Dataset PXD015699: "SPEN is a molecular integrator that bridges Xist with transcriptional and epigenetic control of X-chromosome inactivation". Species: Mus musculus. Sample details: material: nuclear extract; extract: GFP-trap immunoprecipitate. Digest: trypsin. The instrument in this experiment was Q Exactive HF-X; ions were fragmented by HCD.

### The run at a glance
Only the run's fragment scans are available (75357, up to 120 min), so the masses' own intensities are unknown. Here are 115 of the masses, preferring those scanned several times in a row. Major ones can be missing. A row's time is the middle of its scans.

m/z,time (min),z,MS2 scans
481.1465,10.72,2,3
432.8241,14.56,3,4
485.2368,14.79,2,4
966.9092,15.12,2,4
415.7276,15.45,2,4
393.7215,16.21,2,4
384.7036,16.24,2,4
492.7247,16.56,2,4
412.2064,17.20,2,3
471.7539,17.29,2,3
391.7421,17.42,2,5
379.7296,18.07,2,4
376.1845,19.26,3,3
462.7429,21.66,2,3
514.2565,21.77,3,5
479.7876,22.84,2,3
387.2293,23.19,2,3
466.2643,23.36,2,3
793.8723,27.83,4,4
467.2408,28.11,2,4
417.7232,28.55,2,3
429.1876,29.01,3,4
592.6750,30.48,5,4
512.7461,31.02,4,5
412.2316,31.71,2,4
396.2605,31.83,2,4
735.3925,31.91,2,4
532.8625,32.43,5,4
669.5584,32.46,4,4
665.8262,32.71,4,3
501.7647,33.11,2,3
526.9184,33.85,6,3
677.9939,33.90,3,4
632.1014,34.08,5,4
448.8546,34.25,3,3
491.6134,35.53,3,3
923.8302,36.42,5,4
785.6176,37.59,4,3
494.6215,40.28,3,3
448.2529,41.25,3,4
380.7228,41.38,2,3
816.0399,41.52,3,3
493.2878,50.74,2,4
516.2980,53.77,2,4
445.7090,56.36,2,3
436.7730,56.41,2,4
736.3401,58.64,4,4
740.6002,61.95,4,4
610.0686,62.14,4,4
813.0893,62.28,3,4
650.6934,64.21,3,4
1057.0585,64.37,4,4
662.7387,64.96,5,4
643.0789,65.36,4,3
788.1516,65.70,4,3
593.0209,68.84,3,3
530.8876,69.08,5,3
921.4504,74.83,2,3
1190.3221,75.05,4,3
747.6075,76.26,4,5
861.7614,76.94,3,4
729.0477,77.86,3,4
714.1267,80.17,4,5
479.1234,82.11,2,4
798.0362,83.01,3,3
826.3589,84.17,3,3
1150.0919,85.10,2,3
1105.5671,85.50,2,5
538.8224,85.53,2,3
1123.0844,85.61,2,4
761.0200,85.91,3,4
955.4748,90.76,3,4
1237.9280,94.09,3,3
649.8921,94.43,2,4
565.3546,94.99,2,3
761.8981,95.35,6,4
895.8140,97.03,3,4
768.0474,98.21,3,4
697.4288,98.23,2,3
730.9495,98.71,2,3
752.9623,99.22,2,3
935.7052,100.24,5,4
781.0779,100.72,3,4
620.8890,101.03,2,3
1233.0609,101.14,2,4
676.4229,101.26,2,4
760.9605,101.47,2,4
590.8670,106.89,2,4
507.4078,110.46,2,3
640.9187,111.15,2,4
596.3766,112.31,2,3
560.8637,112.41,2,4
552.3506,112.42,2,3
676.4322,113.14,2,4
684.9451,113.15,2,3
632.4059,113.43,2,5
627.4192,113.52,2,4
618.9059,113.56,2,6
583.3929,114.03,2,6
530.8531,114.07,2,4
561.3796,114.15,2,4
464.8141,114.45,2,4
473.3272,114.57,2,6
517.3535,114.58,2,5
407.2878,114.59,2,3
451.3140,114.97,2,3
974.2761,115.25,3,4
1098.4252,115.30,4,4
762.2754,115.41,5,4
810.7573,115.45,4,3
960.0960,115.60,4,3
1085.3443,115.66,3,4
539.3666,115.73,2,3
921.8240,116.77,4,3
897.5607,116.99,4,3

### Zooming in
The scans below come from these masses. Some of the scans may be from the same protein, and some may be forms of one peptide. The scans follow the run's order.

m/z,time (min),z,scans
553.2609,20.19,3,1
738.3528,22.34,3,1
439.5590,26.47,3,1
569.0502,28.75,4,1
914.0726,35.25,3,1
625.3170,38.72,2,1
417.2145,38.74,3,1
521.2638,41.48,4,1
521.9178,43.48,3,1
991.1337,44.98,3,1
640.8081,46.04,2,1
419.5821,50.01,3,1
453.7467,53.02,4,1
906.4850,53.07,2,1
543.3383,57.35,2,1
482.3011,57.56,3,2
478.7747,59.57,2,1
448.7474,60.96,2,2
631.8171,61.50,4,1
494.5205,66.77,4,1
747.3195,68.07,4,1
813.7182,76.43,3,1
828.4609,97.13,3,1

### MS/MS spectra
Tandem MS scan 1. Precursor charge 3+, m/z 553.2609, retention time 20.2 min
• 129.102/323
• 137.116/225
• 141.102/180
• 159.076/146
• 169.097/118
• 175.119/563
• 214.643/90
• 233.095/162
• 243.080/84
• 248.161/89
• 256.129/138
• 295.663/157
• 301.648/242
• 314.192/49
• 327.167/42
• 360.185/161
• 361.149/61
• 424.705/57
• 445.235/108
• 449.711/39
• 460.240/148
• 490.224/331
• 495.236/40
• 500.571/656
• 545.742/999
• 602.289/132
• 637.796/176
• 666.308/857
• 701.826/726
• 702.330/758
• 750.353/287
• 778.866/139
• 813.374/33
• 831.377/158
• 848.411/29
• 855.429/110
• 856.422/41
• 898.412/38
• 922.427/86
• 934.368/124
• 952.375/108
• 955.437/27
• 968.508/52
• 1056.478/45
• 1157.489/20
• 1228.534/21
What each peak is: y1 +R = 175.119 | y6 = 602.289 | y6++ = 301.648 | y11++ = 637.796 | y12++ +G = 666.308 | y13++ +A = 701.826 | y14++ +P = 750.353 | y14+++ = 500.571 | y15++ +G = 778.866 | b2 +TG = 159.076 | b3 +P = 256.129 | b4 +A = 327.167 | b10 = 1056.478 | y13++ isotope = 702.330
Shortlist:
1) TGPAGSEYRHPGASDR (prob. 90%)

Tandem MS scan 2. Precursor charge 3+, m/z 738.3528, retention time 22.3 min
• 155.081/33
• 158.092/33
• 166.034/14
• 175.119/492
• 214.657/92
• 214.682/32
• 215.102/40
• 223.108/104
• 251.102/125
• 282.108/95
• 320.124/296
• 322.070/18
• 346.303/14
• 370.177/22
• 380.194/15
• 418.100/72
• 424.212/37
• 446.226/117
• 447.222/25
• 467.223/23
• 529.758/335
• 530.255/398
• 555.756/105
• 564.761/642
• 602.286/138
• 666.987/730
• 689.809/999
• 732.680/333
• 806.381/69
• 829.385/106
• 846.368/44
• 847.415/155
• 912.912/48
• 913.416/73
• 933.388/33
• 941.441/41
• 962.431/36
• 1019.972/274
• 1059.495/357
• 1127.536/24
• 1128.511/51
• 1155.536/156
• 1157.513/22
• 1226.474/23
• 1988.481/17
What each peak is: y1 +R = 175.119 | y6 = 602.286 | y7++ +H = 370.177 | y9++ +YR = 529.758 | y16++ = 829.385 | y19+++ +ANR = 666.987 | b2 +VD = 215.102 | b12 = 1155.536 | b15++ +YRH = 806.381 | b20++ = 1019.972 | y1-NH3 = 158.092 | a12 = 1127.536 | parent-NH3+++ = 732.680 | y9++ isotope = 530.255
Shortlist:
1) VDANRTGPAGSEYRHPGASDR (prob. 90%)

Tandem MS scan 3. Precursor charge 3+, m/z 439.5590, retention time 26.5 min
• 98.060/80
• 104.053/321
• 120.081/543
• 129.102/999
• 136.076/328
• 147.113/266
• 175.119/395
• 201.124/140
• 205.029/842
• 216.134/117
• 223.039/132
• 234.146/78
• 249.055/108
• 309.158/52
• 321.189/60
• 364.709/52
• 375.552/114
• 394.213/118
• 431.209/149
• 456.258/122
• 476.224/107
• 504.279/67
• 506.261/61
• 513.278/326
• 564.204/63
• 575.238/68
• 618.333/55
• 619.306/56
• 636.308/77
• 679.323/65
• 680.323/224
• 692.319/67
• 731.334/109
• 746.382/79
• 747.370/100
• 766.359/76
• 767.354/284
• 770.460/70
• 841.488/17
What each peak is: y1 +R = 175.119 | y4 +PSP = 456.258 | y5 +G = 513.278 | y6++ +K = 321.189 | y7++ +S = 364.709 | y8 +L = 841.488 | b8++ = 431.209 | imm(M) = 104.053
Shortlist:
1) QSMELSKGPSPR (prob. 99%)

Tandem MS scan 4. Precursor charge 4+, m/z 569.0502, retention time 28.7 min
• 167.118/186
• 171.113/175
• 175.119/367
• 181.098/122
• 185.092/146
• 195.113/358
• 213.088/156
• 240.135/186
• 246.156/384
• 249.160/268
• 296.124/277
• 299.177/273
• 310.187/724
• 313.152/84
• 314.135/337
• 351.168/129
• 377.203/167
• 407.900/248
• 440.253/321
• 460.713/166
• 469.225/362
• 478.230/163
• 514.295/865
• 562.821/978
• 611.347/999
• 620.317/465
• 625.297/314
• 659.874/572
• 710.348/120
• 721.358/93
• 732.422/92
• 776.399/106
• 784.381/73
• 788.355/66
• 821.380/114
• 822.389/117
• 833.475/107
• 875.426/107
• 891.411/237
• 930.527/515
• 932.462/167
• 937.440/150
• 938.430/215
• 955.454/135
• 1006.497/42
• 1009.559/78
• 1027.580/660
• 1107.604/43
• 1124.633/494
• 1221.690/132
What each peak is: y3 +TEK = 377.203 | y6 +NLK = 732.422 | y7 +T = 833.475 | y8 +P = 930.527 | y9 +P = 1027.580 | y9++ = 514.295 | y10 +P = 1124.633 | y10++ = 562.821 | y11 +P = 1221.690 | y11++ = 611.347 | y11+++ = 407.900 | y12++ +P = 659.874 | y12+++ = 440.253 | b8 = 955.454 | b8++ = 478.230 | y10-NH3 = 1107.604 | b2-NH3 = 240.135 | b3-NH3++ = 185.092 | b5-NH3 = 625.297 | b5-NH3++ = 313.152 | b6-H2O = 721.358 | b8-H2O = 937.440 | b8-NH3 = 938.430 | b8-H2O++ = 469.225 | int(PP-CO) = 167.118 | int(PP) = 195.113 | int(DP) = 213.088 | int(PTD-H2O) = 296.124 | int(PTD) = 314.135
Shortlist:
1) QKEQQPTDPPPPPTNLKTEK (prob. 90%)

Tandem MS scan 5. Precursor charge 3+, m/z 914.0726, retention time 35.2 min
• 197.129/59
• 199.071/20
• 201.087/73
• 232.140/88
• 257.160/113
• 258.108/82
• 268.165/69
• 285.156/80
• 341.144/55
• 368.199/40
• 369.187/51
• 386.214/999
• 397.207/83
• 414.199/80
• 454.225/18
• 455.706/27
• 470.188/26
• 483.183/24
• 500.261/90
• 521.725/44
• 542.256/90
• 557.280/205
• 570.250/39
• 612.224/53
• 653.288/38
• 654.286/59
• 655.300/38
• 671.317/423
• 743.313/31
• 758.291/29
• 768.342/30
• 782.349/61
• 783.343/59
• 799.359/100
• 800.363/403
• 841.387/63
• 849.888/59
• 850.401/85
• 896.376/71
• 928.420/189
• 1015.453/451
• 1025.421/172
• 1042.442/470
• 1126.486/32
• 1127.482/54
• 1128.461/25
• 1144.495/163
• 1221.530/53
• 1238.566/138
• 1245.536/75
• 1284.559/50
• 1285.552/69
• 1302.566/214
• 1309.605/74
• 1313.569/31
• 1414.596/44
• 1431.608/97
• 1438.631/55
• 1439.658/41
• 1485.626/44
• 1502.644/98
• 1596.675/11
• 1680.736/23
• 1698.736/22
What each peak is: y2 +GR = 232.140 | y4 +PG = 386.214 | y5 +N = 500.261 | y6 +G = 557.280 | y7 +N = 671.317 | y8 +E = 800.363 | y9 +Q = 928.420 | y10 +S = 1015.453 | y11 +E = 1144.495 | y12 +T = 1245.536 | y13 +G = 1302.566 | y14 +E = 1431.608 | y15 +A = 1502.644 | y17++ +PV = 849.888 | b4 = 285.156 | b5 +E = 414.199 | b6 +Q = 542.256 | b8 +EQ = 799.359 | b10 +NE = 1042.442 | b12 +PV = 1238.566 | b13 +A = 1309.605 | b14 +E = 1438.631 | y4-NH3 = 369.187 | y8-H2O = 782.349 | y8-NH3 = 783.343 | y9-H2O++ = 455.706 | y11-H2O = 1126.486 | y11-NH3 = 1127.482 | y13-H2O = 1284.559 | y13-NH3 = 1285.552 | y14-NH3 = 1414.596 | y15-NH3 = 1485.626 | y15-NH3++ = 743.313 | y17-H2O = 1680.736 | b7-H2O = 653.288 | b9-NH3 = 896.376 | b10-NH3 = 1025.421 | b12-NH3 = 1221.530 | a4 = 257.160 | int(PV) = 197.129 | int(AE) = 201.087 | int(EQ) = 258.108 | int(PVA) = 268.165 | int(NEP) = 341.144 | int(EPVA) = 397.207
Shortlist:
1) AGGVEQEQNEPVAEGTESQENGNPGGR (prob. 99%)

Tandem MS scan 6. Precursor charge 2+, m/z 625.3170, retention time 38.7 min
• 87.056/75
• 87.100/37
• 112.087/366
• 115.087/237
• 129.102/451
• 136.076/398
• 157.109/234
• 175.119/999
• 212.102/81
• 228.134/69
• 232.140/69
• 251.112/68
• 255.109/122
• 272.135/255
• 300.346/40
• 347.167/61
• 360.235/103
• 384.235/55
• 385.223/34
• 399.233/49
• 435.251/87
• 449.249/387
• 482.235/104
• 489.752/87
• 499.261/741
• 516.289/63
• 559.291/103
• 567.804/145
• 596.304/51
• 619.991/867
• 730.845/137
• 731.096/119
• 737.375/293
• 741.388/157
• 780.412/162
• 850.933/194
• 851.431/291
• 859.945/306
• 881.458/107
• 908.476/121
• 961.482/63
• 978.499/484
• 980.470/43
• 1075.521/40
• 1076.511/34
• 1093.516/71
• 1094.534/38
What each peak is: y1 +R = 175.119 | y8 = 978.499 | y8++ = 489.752 | y9 +D = 1093.516 | b2 +RD = 272.135 | b3 +L = 385.223 | b8 = 961.482 | b9 +N = 1075.521 | y1-H2O = 157.109 | y9-NH3 = 1076.511 | b2-NH3 = 255.109 | b5-NH3 = 596.304 | imm(N) = 87.056 | imm(R-NH3) = 112.087
Shortlist:
1) RDLIDNSFNR (prob. 99%)
Apparently also in the isolation window: RNLDIERPTYTNLNR (3+), giving b3 = 384.235 | b4 = 499.261 | y4 = 516.289 | b6 = 741.388

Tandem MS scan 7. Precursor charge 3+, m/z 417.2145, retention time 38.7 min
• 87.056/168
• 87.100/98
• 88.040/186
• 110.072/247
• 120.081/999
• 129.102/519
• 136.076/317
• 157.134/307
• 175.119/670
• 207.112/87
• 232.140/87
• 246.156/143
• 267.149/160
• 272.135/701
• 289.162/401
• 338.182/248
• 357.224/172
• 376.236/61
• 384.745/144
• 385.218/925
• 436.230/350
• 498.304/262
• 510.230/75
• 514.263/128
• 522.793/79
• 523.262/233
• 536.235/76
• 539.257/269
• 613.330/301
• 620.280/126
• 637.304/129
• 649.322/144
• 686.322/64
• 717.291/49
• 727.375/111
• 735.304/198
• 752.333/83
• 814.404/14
The same neutral mass as scan 6, at another charge and at about the same time. Shared peaks include scan 6's b2, b3 and y1.
What each peak is: y1 +R = 175.119 | y2 +N = 289.162 | y3 +F = 436.230 | y4 +S = 523.262 | y5 +N = 637.304 | y6 +D = 752.333 | b2 +RD = 272.135 | b3 +L = 385.218 | b4 +I = 498.304 | b5 +D = 613.330 | b6 +N = 727.375 | b7 +S = 814.404 | y5-NH3 = 620.280 | y6-NH3 = 735.304 | a3 = 357.224 | imm(N) = 87.056 | imm(D) = 88.040 | imm(F) = 120.081
Shortlist:
1) RDLIDNSFNR (prob. 99%)

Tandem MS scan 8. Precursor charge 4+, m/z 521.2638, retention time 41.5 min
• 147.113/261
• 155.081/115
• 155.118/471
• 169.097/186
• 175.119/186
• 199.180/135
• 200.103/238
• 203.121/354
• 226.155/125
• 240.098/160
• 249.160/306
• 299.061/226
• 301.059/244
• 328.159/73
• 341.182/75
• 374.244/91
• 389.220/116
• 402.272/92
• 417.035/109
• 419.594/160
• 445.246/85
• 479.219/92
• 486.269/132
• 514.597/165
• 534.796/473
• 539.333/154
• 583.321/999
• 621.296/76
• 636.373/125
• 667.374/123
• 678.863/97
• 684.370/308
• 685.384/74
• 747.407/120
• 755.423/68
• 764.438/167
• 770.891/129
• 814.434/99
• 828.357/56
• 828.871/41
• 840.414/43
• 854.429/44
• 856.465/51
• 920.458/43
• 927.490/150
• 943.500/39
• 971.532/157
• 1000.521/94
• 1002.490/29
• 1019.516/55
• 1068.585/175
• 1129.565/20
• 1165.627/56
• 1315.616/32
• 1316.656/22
What each peak is: y1 +K = 147.113 | y4 +LAA = 402.272 | y5 +H = 539.333 | y7 +CL = 755.423 | y8 +T = 856.465 | y9 +S = 943.500 | y10 +G = 1000.521 | y11 +E = 1129.565 | y13 +DA = 1315.616 | y15++ +PK = 770.891 | b3 +AGA = 200.103 | b4 +Q = 328.159 | b7-H2O = 621.296
Shortlist:
1) AGAQVDPKDAEGSTCLHLAAK (prob. 99%)

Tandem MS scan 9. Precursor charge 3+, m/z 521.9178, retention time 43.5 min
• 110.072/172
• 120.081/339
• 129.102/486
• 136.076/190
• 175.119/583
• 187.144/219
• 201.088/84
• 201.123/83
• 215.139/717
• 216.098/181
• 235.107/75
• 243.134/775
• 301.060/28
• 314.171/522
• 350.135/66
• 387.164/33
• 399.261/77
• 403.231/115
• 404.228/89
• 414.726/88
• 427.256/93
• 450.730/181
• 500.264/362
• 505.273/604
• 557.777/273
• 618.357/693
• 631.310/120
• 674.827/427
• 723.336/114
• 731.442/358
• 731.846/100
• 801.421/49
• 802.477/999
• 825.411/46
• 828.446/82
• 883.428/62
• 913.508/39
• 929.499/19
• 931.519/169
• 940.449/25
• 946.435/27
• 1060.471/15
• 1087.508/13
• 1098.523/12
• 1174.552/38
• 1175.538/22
What each peak is: y1 +R = 175.119 | y3 +LD = 403.231 | y7++ = 450.730 | y8++ +V = 500.264 | y9++ +D = 557.777 | y10++ +F = 631.310 | y11++ +S = 674.827 | y12++ +N = 731.846 | b2 +TN = 216.098 | y7-NH3 = 883.428 | y12-NH3++ = 723.336 | int(SFD) = 350.135 | imm(F) = 120.081
Shortlist:
1) TNSFDVPREDLDR (prob. 99%)

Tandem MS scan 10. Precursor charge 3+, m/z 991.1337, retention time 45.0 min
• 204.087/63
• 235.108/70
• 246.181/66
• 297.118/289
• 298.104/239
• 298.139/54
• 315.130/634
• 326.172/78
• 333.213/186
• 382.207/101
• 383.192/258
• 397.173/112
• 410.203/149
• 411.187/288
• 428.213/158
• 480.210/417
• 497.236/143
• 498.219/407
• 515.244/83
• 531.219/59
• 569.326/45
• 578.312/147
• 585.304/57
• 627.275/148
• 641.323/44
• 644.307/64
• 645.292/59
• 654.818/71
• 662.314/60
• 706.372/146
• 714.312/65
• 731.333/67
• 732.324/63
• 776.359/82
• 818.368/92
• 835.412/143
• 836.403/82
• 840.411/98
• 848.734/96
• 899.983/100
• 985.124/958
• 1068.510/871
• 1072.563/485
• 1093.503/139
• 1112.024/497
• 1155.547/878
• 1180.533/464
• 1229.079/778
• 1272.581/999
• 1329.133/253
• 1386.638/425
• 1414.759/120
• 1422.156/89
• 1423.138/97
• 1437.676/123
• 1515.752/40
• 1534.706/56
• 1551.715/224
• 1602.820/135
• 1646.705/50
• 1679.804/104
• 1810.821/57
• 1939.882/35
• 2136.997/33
What each peak is: y2 +VK = 246.181 | y3 +S = 333.213 | y6 +SSA = 578.312 | y7 +Q = 706.372 | y8 +E = 835.412 | y10 +EE = 1093.503 | y11 +S = 1180.533 | y12++ +K = 654.818 | y13 +E = 1437.676 | y14 +N = 1551.715 | y14++ = 776.359 | y15 +K = 1679.804 | y15++ = 840.411 | y17 +EM = 1939.882 | y19++ +PV = 1068.510 | y20++ +S = 1112.024 | y21++ +S = 1155.547 | y22++ +F = 1229.079 | y23++ +S = 1272.581 | y24++ +L = 1329.133 | y25++ +D = 1386.638 | y26++ +A = 1422.156 | b3 +QAD = 315.130 | b4 +L = 428.213 | b5 +S = 515.244 | b6 +F = 662.314 | b14 = 1534.706 | b19 = 2136.997 | b3-H2O = 297.118 | b3-NH3 = 298.104 | b4-H2O = 410.203 | b4-NH3 = 411.187 | b5-H2O = 497.236 | b5-NH3 = 498.219 | b6-H2O = 644.307 | b6-NH3 = 645.292 | b7-H2O = 731.333 | b7-NH3 = 732.324 | b8-H2O = 818.368 | parent-H2O+++ = 985.124 | int(SF) = 235.108 | int(PVE) = 326.172 | int(PVEMK) = 585.304
Shortlist:
1) QADLSFSSPVEMKNEKSEEEQSSASVK (prob. 99%)

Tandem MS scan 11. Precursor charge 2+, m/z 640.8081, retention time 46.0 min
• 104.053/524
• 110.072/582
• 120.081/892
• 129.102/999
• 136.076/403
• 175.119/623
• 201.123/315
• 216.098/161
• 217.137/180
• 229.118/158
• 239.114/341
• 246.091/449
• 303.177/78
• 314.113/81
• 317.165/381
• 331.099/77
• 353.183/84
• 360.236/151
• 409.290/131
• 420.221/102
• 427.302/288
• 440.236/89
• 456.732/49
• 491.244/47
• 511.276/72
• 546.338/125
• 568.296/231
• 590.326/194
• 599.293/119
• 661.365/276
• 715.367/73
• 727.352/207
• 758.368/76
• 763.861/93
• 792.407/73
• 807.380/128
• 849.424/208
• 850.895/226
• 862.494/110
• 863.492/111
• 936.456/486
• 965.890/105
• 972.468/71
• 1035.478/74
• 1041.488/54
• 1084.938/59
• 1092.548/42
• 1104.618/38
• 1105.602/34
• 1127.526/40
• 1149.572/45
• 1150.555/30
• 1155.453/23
What each peak is: y1 +R = 175.119 | y4 +GST = 420.221 | y6 +GL = 590.326 | y7 +A = 661.365 | y8 +M = 792.407 | y9 +G = 849.424 | y10 +S = 936.456 | y12 +GV = 1092.548 | y13 +G = 1149.572 | b3 +MGG = 246.091 | imm(M) = 104.053
Shortlist:
1) MGGVSGMAGLGSTR (prob. 99%)

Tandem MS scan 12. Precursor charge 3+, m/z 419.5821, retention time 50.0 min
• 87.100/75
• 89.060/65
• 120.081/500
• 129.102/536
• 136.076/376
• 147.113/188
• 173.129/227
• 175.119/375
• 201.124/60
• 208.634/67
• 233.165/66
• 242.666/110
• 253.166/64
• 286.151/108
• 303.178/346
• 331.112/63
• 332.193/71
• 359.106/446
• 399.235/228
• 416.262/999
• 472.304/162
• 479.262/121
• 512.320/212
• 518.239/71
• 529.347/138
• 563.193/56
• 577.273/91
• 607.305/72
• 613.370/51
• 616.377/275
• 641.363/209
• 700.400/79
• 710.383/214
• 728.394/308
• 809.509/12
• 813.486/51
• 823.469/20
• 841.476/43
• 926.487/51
What each peak is: y1 +R = 175.119 | y2 +Q = 303.178 | y3 +L = 416.262 | y3++ = 208.634 | y4 +I = 529.347 | y5 +S = 616.377 | b3 +LRE = 399.235 | b4 +L = 512.320 | b5 +E = 641.363 | b6 +S = 728.394 | b7 +I = 841.476 | y2-NH3 = 286.151 | b2-NH3 = 253.166 | b6-H2O = 710.383 | b7-H2O = 823.469 | a5 = 613.370 | a6 = 700.400 | a7 = 813.486 | int(SI-CO) = 173.129 | int(SI) = 201.124
Shortlist:
1) LRELESILQR (prob. 99%)

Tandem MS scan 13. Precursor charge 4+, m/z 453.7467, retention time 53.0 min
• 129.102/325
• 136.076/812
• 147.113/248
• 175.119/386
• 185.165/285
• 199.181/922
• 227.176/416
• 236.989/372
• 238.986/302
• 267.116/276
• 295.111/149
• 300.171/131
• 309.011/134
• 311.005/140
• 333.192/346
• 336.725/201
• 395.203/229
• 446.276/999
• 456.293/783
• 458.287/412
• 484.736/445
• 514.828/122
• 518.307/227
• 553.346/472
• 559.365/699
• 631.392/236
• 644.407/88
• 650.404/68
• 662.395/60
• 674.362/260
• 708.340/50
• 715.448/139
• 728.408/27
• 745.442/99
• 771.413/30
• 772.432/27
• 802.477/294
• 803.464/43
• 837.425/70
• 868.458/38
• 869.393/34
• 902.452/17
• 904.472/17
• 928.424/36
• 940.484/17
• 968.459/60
What each peak is: y1 +R = 175.119 | y4 +PIA = 456.293 | y5 +P = 553.346 | y6 +P = 650.404 | b2 +MY = 295.111 | b7 = 869.393 | b8 +V = 968.459 | b8++ = 484.736 | a2 = 267.116 | imm(Y) = 136.076
Shortlist:
1) MYSYPARVPPPPPIAR (prob. 90%)

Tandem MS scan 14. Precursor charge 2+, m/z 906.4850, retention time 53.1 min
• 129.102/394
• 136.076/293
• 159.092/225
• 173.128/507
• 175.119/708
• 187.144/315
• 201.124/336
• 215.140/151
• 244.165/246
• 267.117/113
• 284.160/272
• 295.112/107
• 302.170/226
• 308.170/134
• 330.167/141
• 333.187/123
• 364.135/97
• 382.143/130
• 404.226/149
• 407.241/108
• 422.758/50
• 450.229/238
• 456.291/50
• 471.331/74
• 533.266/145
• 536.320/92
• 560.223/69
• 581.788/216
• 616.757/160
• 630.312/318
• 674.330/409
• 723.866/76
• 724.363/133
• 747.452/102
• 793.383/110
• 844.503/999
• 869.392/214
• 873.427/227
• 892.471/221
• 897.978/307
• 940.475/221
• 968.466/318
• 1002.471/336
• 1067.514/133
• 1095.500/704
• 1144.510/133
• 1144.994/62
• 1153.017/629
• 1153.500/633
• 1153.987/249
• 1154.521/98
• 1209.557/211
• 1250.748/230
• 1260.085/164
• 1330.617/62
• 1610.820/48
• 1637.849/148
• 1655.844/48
The same neutral mass as scan 13, at another charge and at about the same time. Shared peaks include scan 13's b2, b7, b8, y1 and y4.
What each peak is: y1 +R = 175.119 | y4 +PIA = 456.291 | y7 +PPP = 747.452 | y8 +P = 844.503 | y8++ = 422.758 | b2 +MY = 295.112 | b3 +S = 382.143 | b7 = 869.392 | b8 +V = 968.466 | b9++ +P = 533.266 | b10++ +P = 581.788 | b11++ +P = 630.312 | b15 = 1637.849 | y5-NH3 = 536.320 | y12-NH3 = 1250.748 | b3-H2O = 364.135 | a2 = 267.117 | a8 = 940.475 | parent-NH3++ = 897.978 | imm(Y) = 136.076
Shortlist:
1) MYSYPARVPPPPPIAR (prob. 99%)

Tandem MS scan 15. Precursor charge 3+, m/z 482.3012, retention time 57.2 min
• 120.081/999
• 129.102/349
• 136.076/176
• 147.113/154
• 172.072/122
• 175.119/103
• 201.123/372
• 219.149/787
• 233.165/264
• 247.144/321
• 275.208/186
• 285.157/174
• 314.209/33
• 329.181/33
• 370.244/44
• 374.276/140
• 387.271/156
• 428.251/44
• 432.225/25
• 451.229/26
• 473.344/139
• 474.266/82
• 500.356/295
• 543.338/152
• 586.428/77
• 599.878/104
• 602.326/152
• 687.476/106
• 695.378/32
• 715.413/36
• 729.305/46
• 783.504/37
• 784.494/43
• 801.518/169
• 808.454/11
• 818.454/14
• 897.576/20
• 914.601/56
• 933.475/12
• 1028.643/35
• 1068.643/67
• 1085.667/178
What each peak is: y1 +K = 147.113 | y2 +K = 275.208 | y3 +V = 374.276 | y4 +V = 473.344 | y5 +L = 586.428 | y6 +T = 687.476 | y7 +N = 801.518 | y8 +L = 914.601 | y9 +N = 1028.643 | y10 +G = 1085.667 | y10++ = 543.338 | y11++ +I = 599.878 | b2 +VF = 247.144 | y1-H2O = 129.102 | y7-H2O = 783.504 | y7-NH3 = 784.494 | y8-NH3 = 897.576 | y10-NH3 = 1068.643 | a2 = 219.149 | int(GN) = 172.072 | int(IGN) = 285.157 | int(TLV) = 314.209 | int(LNT) = 329.181 | int(NTLV) = 428.251 | int(FIGN) = 432.225 | imm(F) = 120.081
Shortlist:
1) VFIGNLNTLVVKK (prob. 99%)

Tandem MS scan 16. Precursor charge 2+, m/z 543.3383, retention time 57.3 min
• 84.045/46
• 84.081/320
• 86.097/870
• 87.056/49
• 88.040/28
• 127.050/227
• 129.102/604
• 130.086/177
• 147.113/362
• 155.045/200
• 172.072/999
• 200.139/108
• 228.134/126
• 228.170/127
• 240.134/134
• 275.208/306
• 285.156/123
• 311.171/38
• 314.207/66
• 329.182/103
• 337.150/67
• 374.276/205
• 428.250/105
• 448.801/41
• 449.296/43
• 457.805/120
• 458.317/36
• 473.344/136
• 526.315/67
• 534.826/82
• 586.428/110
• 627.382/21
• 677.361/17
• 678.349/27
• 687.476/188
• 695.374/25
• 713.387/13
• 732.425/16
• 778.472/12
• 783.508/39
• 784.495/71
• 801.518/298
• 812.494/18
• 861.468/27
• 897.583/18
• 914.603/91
Compared with scan 15, this peptide measures about 359.22 Da lighter. Recurring here: that scan's y1, y2, y3, y4, y5, y6, y7 and y8.
What each peak is: y1 +K = 147.113 | y2 +K = 275.208 | y3 +V = 374.276 | y4 +V = 473.344 | y5 +L = 586.428 | y6 +T = 687.476 | y7 +N = 801.518 | y8 +L = 914.603 | y8++ = 457.805 | b2 +GN = 172.072 | b3 +L = 285.156 | y1-H2O = 129.102 | y1-NH3 = 130.086 | y7-H2O = 783.508 | y7-NH3 = 784.495 | y8-NH3 = 897.583 | y8-H2O++ = 448.801 | y8-NH3++ = 449.296 | b2-NH3 = 155.045 | b7-NH3 = 695.374 | parent-NH3++ = 534.826 | int(NL-CO) = 200.139 | int(NL) = 228.134 | int(VK) = 228.170 | int(LNT-H2O) = 311.171 | int(TLV) = 314.207 | int(LNT) = 329.182 | int(NTLV) = 428.250 | imm(K-NH3) = 84.081 | imm(L/I) = 86.097 | imm(N) = 87.056
Shortlist:
1) GNLNTLVVKK (prob. 99%)

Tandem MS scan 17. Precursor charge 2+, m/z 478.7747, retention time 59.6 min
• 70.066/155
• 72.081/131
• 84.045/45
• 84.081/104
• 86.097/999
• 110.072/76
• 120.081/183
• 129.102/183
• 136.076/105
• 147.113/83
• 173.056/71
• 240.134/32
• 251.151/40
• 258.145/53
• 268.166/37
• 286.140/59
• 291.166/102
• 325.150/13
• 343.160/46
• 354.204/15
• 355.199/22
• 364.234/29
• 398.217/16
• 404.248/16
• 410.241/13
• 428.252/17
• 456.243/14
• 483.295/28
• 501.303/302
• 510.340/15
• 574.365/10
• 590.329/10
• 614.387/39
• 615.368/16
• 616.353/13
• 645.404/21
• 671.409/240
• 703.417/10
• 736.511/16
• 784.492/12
What each peak is: y1 +K = 147.113 | y3 +GS = 291.166 | y4 +I = 404.248 | y5 +P = 501.303 | y6 +L = 614.387 | y7 +G = 671.409 | y8 +L = 784.492 | b2 +DG = 173.056 | b3 +L = 286.140 | b4 +G = 343.160 | b5 +L = 456.243 | y1-H2O = 129.102 | y5-H2O = 483.295 | b4-H2O = 325.150 | a3 = 258.145 | a5 = 428.252 | int(GLP) = 268.166 | int(PIGS) = 355.199 | imm(P) = 70.066 | imm(K-NH3) = 84.081 | imm(L/I) = 86.097
Shortlist:
1) DGLGLPIGSK (prob. 99%)

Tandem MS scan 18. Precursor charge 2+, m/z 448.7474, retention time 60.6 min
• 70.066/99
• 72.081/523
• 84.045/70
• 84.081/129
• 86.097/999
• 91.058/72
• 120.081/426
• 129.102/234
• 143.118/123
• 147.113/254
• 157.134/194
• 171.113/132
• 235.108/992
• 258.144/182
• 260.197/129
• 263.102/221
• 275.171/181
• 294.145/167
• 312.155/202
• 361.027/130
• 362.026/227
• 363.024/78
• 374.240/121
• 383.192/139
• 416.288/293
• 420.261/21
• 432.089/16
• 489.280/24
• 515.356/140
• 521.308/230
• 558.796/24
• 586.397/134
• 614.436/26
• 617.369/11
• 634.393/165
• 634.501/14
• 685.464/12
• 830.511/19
What each peak is: y1 +K = 147.113 | y2 +Q = 275.171 | y3 +V = 374.240 | y4 +F = 521.308 | y5 +I = 634.393 | b2 +DF = 263.102 | y1-H2O = 129.102 | y2-NH3 = 258.144 | y5-NH3 = 617.369 | a2 = 235.108 | imm(V) = 72.081 | imm(Q-NH3) = 84.045 | imm(K-NH3) = 84.081 | imm(L/I) = 86.097 | imm(F) = 120.081
Shortlist:
1) DFIFVQK (prob. 95%)

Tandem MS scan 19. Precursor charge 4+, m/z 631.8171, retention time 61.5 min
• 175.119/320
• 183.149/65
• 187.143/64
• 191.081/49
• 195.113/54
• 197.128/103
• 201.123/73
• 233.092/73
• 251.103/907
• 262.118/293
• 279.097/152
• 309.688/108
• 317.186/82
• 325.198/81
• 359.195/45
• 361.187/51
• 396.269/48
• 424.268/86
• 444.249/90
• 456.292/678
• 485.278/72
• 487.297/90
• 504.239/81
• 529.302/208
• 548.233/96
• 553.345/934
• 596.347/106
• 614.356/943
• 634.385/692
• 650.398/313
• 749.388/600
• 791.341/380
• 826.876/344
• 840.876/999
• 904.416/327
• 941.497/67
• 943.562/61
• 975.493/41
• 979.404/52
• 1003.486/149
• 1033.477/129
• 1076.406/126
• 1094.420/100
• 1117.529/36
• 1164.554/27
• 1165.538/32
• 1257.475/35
Relative to scan 13, the neutral mass is about 712.28 Da heavier. Shared peaks include scan 13's y1, y4, y5 and y6. Moved by the same mass, divided by the ion's charge: scan 13's b8++ to 840.876 (b13++ here).
What each peak is: y1 +R = 175.119 | y4 +PIA = 456.292 | y5 +P = 553.345 | y6 +P = 650.398 | y12++ = 634.385 | y19+++ = 749.388 | b2 +DY = 279.097 | b8 = 1094.420 | b9 +Y = 1257.475 | b12++ +PAR = 791.341 | b13++ +V = 840.876 | y6-NH3++ = 317.186 | b8-H2O = 1076.406 | a2 = 251.103 | int(PP) = 195.113 | int(VP) = 197.128 | int(PAR) = 325.198 | int(PARV) = 424.268
Shortlist:
1) DYYDRMYSYPARVPPPPPIAR (prob. 90%)

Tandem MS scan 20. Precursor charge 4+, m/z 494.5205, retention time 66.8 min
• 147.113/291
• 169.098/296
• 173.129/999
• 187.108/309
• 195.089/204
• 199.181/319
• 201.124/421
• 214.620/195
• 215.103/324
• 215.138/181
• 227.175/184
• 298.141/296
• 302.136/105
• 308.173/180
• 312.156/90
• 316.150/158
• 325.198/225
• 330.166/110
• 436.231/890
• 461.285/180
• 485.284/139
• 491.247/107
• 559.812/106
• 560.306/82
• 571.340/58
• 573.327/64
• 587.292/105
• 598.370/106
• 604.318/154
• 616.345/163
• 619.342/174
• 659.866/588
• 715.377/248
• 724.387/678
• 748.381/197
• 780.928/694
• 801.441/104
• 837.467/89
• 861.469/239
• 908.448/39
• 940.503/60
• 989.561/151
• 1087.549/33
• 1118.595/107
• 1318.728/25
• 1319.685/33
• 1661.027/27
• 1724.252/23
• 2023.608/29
What each peak is: y1 +K = 147.113 | y4 +EQS = 491.247 | y5 +K = 619.342 | y6 +E = 748.381 | y7 +I = 861.469 | y8 +K = 989.561 | y9 +E = 1118.595 | y9++ = 559.812 | y10++ +L = 616.345 | y11 +S = 1318.728 | y11++ = 659.866 | y12++ +E = 724.387 | y13++ +L = 780.928 | y14++ +L = 837.467 | b2 +VD = 215.103 | b3 +S = 302.136 | y12-H2O++ = 715.377 | a2 = 187.108 | int(SL-CO) = 173.129 | int(LL-CO) = 199.181 | int(SL) = 201.124 | int(LL) = 227.175 | int(DSL-H2O) = 298.141 | int(LES-H2O) = 312.156 | int(DSL) = 316.150 | int(LES) = 330.166
Shortlist:
1) VDSLLESLEKIEKEQSK (prob. 99%)

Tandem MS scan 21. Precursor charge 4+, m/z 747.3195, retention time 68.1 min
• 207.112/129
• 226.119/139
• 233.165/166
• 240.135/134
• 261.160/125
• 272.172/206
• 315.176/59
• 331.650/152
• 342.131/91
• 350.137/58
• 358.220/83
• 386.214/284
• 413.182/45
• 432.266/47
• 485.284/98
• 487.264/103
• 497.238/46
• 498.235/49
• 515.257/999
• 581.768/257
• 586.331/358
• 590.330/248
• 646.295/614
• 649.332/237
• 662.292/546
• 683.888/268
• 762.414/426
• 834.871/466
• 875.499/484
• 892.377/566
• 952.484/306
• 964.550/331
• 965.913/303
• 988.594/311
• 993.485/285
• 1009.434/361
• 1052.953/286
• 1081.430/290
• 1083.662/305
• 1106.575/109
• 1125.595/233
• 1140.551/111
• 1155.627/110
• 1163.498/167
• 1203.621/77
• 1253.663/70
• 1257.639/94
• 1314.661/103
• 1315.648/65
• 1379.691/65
What each peak is: y8++ = 581.768 | y12++ = 834.871 | y13++ +D = 892.377 | y14++ +F = 965.913 | y15++ +S = 1009.434 | y16++ +S = 1052.953 | b3 +RSA = 315.176 | b4 +A = 386.214 | b5 +E = 515.257 | b6 +M(ox) = 662.292 | b6++ = 331.650 | b7++ +Y = 413.182 | b5-NH3 = 498.235 | a4 = 358.220 | a5 = 487.264 | int(SFD) = 350.137
Shortlist:
1) RSAAEM(ox)YGSSFDLDYDFQRDYYDR (prob. 90%)

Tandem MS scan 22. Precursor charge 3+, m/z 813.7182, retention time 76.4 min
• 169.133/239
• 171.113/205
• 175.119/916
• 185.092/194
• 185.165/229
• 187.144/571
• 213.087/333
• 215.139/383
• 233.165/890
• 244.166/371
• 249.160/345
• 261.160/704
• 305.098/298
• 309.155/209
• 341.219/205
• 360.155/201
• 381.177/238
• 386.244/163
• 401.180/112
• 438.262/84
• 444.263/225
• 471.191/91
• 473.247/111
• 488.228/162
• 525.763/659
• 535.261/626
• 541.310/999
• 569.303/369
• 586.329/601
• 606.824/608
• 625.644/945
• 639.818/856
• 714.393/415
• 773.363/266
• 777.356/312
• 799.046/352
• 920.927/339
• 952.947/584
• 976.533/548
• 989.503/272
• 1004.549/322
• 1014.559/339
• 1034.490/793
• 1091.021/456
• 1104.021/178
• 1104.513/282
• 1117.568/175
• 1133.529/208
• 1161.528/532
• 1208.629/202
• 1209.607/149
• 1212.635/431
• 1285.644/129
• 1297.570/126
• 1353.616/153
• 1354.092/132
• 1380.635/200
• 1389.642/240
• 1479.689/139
What each peak is: y1 +R = 175.119 | y5 = 535.261 | y9++ = 525.763 | y11++ +LD = 639.818 | b10 = 1161.528 | b12 +LD = 1389.642 | b13++ +R = 773.363 | b16++ +LMD = 952.947 | y19-NH3++ = 1104.021 | a10 = 1133.529 | int(RED) = 401.180
Shortlist:
1) TNSFDVPREDLDRLMDACVSR (prob. 90%)

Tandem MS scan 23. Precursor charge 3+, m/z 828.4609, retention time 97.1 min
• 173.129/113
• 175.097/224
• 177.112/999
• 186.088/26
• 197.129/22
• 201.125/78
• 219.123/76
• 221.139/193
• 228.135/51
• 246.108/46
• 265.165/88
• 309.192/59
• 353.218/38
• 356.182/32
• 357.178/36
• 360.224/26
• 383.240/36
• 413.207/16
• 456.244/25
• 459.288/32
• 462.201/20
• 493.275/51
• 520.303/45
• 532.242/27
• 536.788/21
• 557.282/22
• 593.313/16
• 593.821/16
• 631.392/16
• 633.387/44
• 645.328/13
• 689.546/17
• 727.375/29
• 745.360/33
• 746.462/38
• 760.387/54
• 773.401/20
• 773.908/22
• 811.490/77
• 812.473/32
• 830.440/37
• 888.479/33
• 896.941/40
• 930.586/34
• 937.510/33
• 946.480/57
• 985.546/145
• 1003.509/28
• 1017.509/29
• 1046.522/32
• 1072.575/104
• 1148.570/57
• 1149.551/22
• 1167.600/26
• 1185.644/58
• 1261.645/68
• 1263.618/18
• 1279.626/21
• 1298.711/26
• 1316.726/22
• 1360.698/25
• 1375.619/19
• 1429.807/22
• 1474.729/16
What each peak is: y6 = 631.392 | y8 +QE = 888.479 | y9 +P = 985.546 | y9++ = 493.275 | y10 +S = 1072.575 | y10++ = 536.788 | b3 +(ac)-VDV = 356.182 | b4 +G = 413.207 | b6 +KW = 727.375 | b8 +PI = 937.510 | b10 +FT = 1185.644 | b10++ = 593.313 | b11 +L = 1298.711 | b10-H2O = 1167.600
Shortlist:
1) (ac)-VDVGKWPIFTLLSPQEAGSIRK (prob. 90%)

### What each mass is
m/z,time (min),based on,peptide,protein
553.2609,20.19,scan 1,TGPAGSEYRHPGASDR,Plrg1
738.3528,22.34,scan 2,VDANRTGPAGSEYRHPGASDR,Plrg1
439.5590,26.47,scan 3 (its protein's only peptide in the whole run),QSMELSKGPSPR,Znf518b (rests on one peptide)
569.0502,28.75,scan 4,QKEQQPTDPPPPPTNLKTEK,Ftsj3
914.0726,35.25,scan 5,AGGVEQEQNEPVAEGTESQENGNPGGR,Rhox5
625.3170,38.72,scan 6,RDLIDNSFNR,Ftsj3
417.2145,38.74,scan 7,RDLIDNSFNR,Ftsj3
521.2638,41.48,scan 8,AGAQVDPKDAEGSTCLHLAAK,Ehmt1
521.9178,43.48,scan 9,TNSFDVPREDLDR,Rhox5
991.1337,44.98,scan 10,QADLSFSSPVEMKNEKSEEEQSSASVK,Hnrnpc
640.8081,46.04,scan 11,MGGVSGMAGLGSTR,Med4
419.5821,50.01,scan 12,LRELESILQR,Rhox5
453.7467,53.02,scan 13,MYSYPARVPPPPPIAR,Hnrnpc
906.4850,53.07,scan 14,MYSYPARVPPPPPIAR,Hnrnpc
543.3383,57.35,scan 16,GNLNTLVVKK,Hnrnpc
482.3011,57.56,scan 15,VFIGNLNTLVVKK,Hnrnpc
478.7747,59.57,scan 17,DGLGLPIGSK,Trerf1
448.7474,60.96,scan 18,DFIFVQK,Trerf1
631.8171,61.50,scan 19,DYYDRMYSYPARVPPPPPIAR,Hnrnpc
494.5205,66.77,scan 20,VDSLLESLEKIEKEQSK,Hnrnpc
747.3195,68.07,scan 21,RSAAEM(ox)YGSSFDLDYDFQRDYYDR,a variant or close relative of Hnrnpc
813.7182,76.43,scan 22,TNSFDVPREDLDRLMDACVSR,Rhox5
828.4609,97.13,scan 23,(ac)-VDVGKWPIFTLLSPQEAGSIRK,Rcbtb1

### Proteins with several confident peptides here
- Scans 1 and 2: 2 peptides of Pleiotropic regulator 1 (Plrg1, Q922V4). These scans cover residues 136-156 of its 513 residues.
- Scans 4, 6 and 7: 2 peptides of pre-rRNA 2'-O-ribose RNA methyltransferase FTSJ3 (Ftsj3, Q9DBE9). These scans cover residues 555-574 and 673-682 of its 838 residues.
- Scans 5, 9, 12 and 22: 4 peptides of Homeobox protein Rhox5 (Rhox5, P52651). These scans cover residues 89-115 and 129-159 of its 210 residues.
- Scans 10, 13, 14, 15, 16, 19, 20 and 21: 7 peptides of Heterogeneous nuclear ribonucleoproteins C1/C2 (Hnrnpc, Q9Z204) or of its close relatives.
- Scans 17 and 18: 2 peptides of Transcriptional-regulating factor 1 (Trerf1, Q8BXJ2). These scans cover residues 63-72 and 914-920 of its 1205 residues.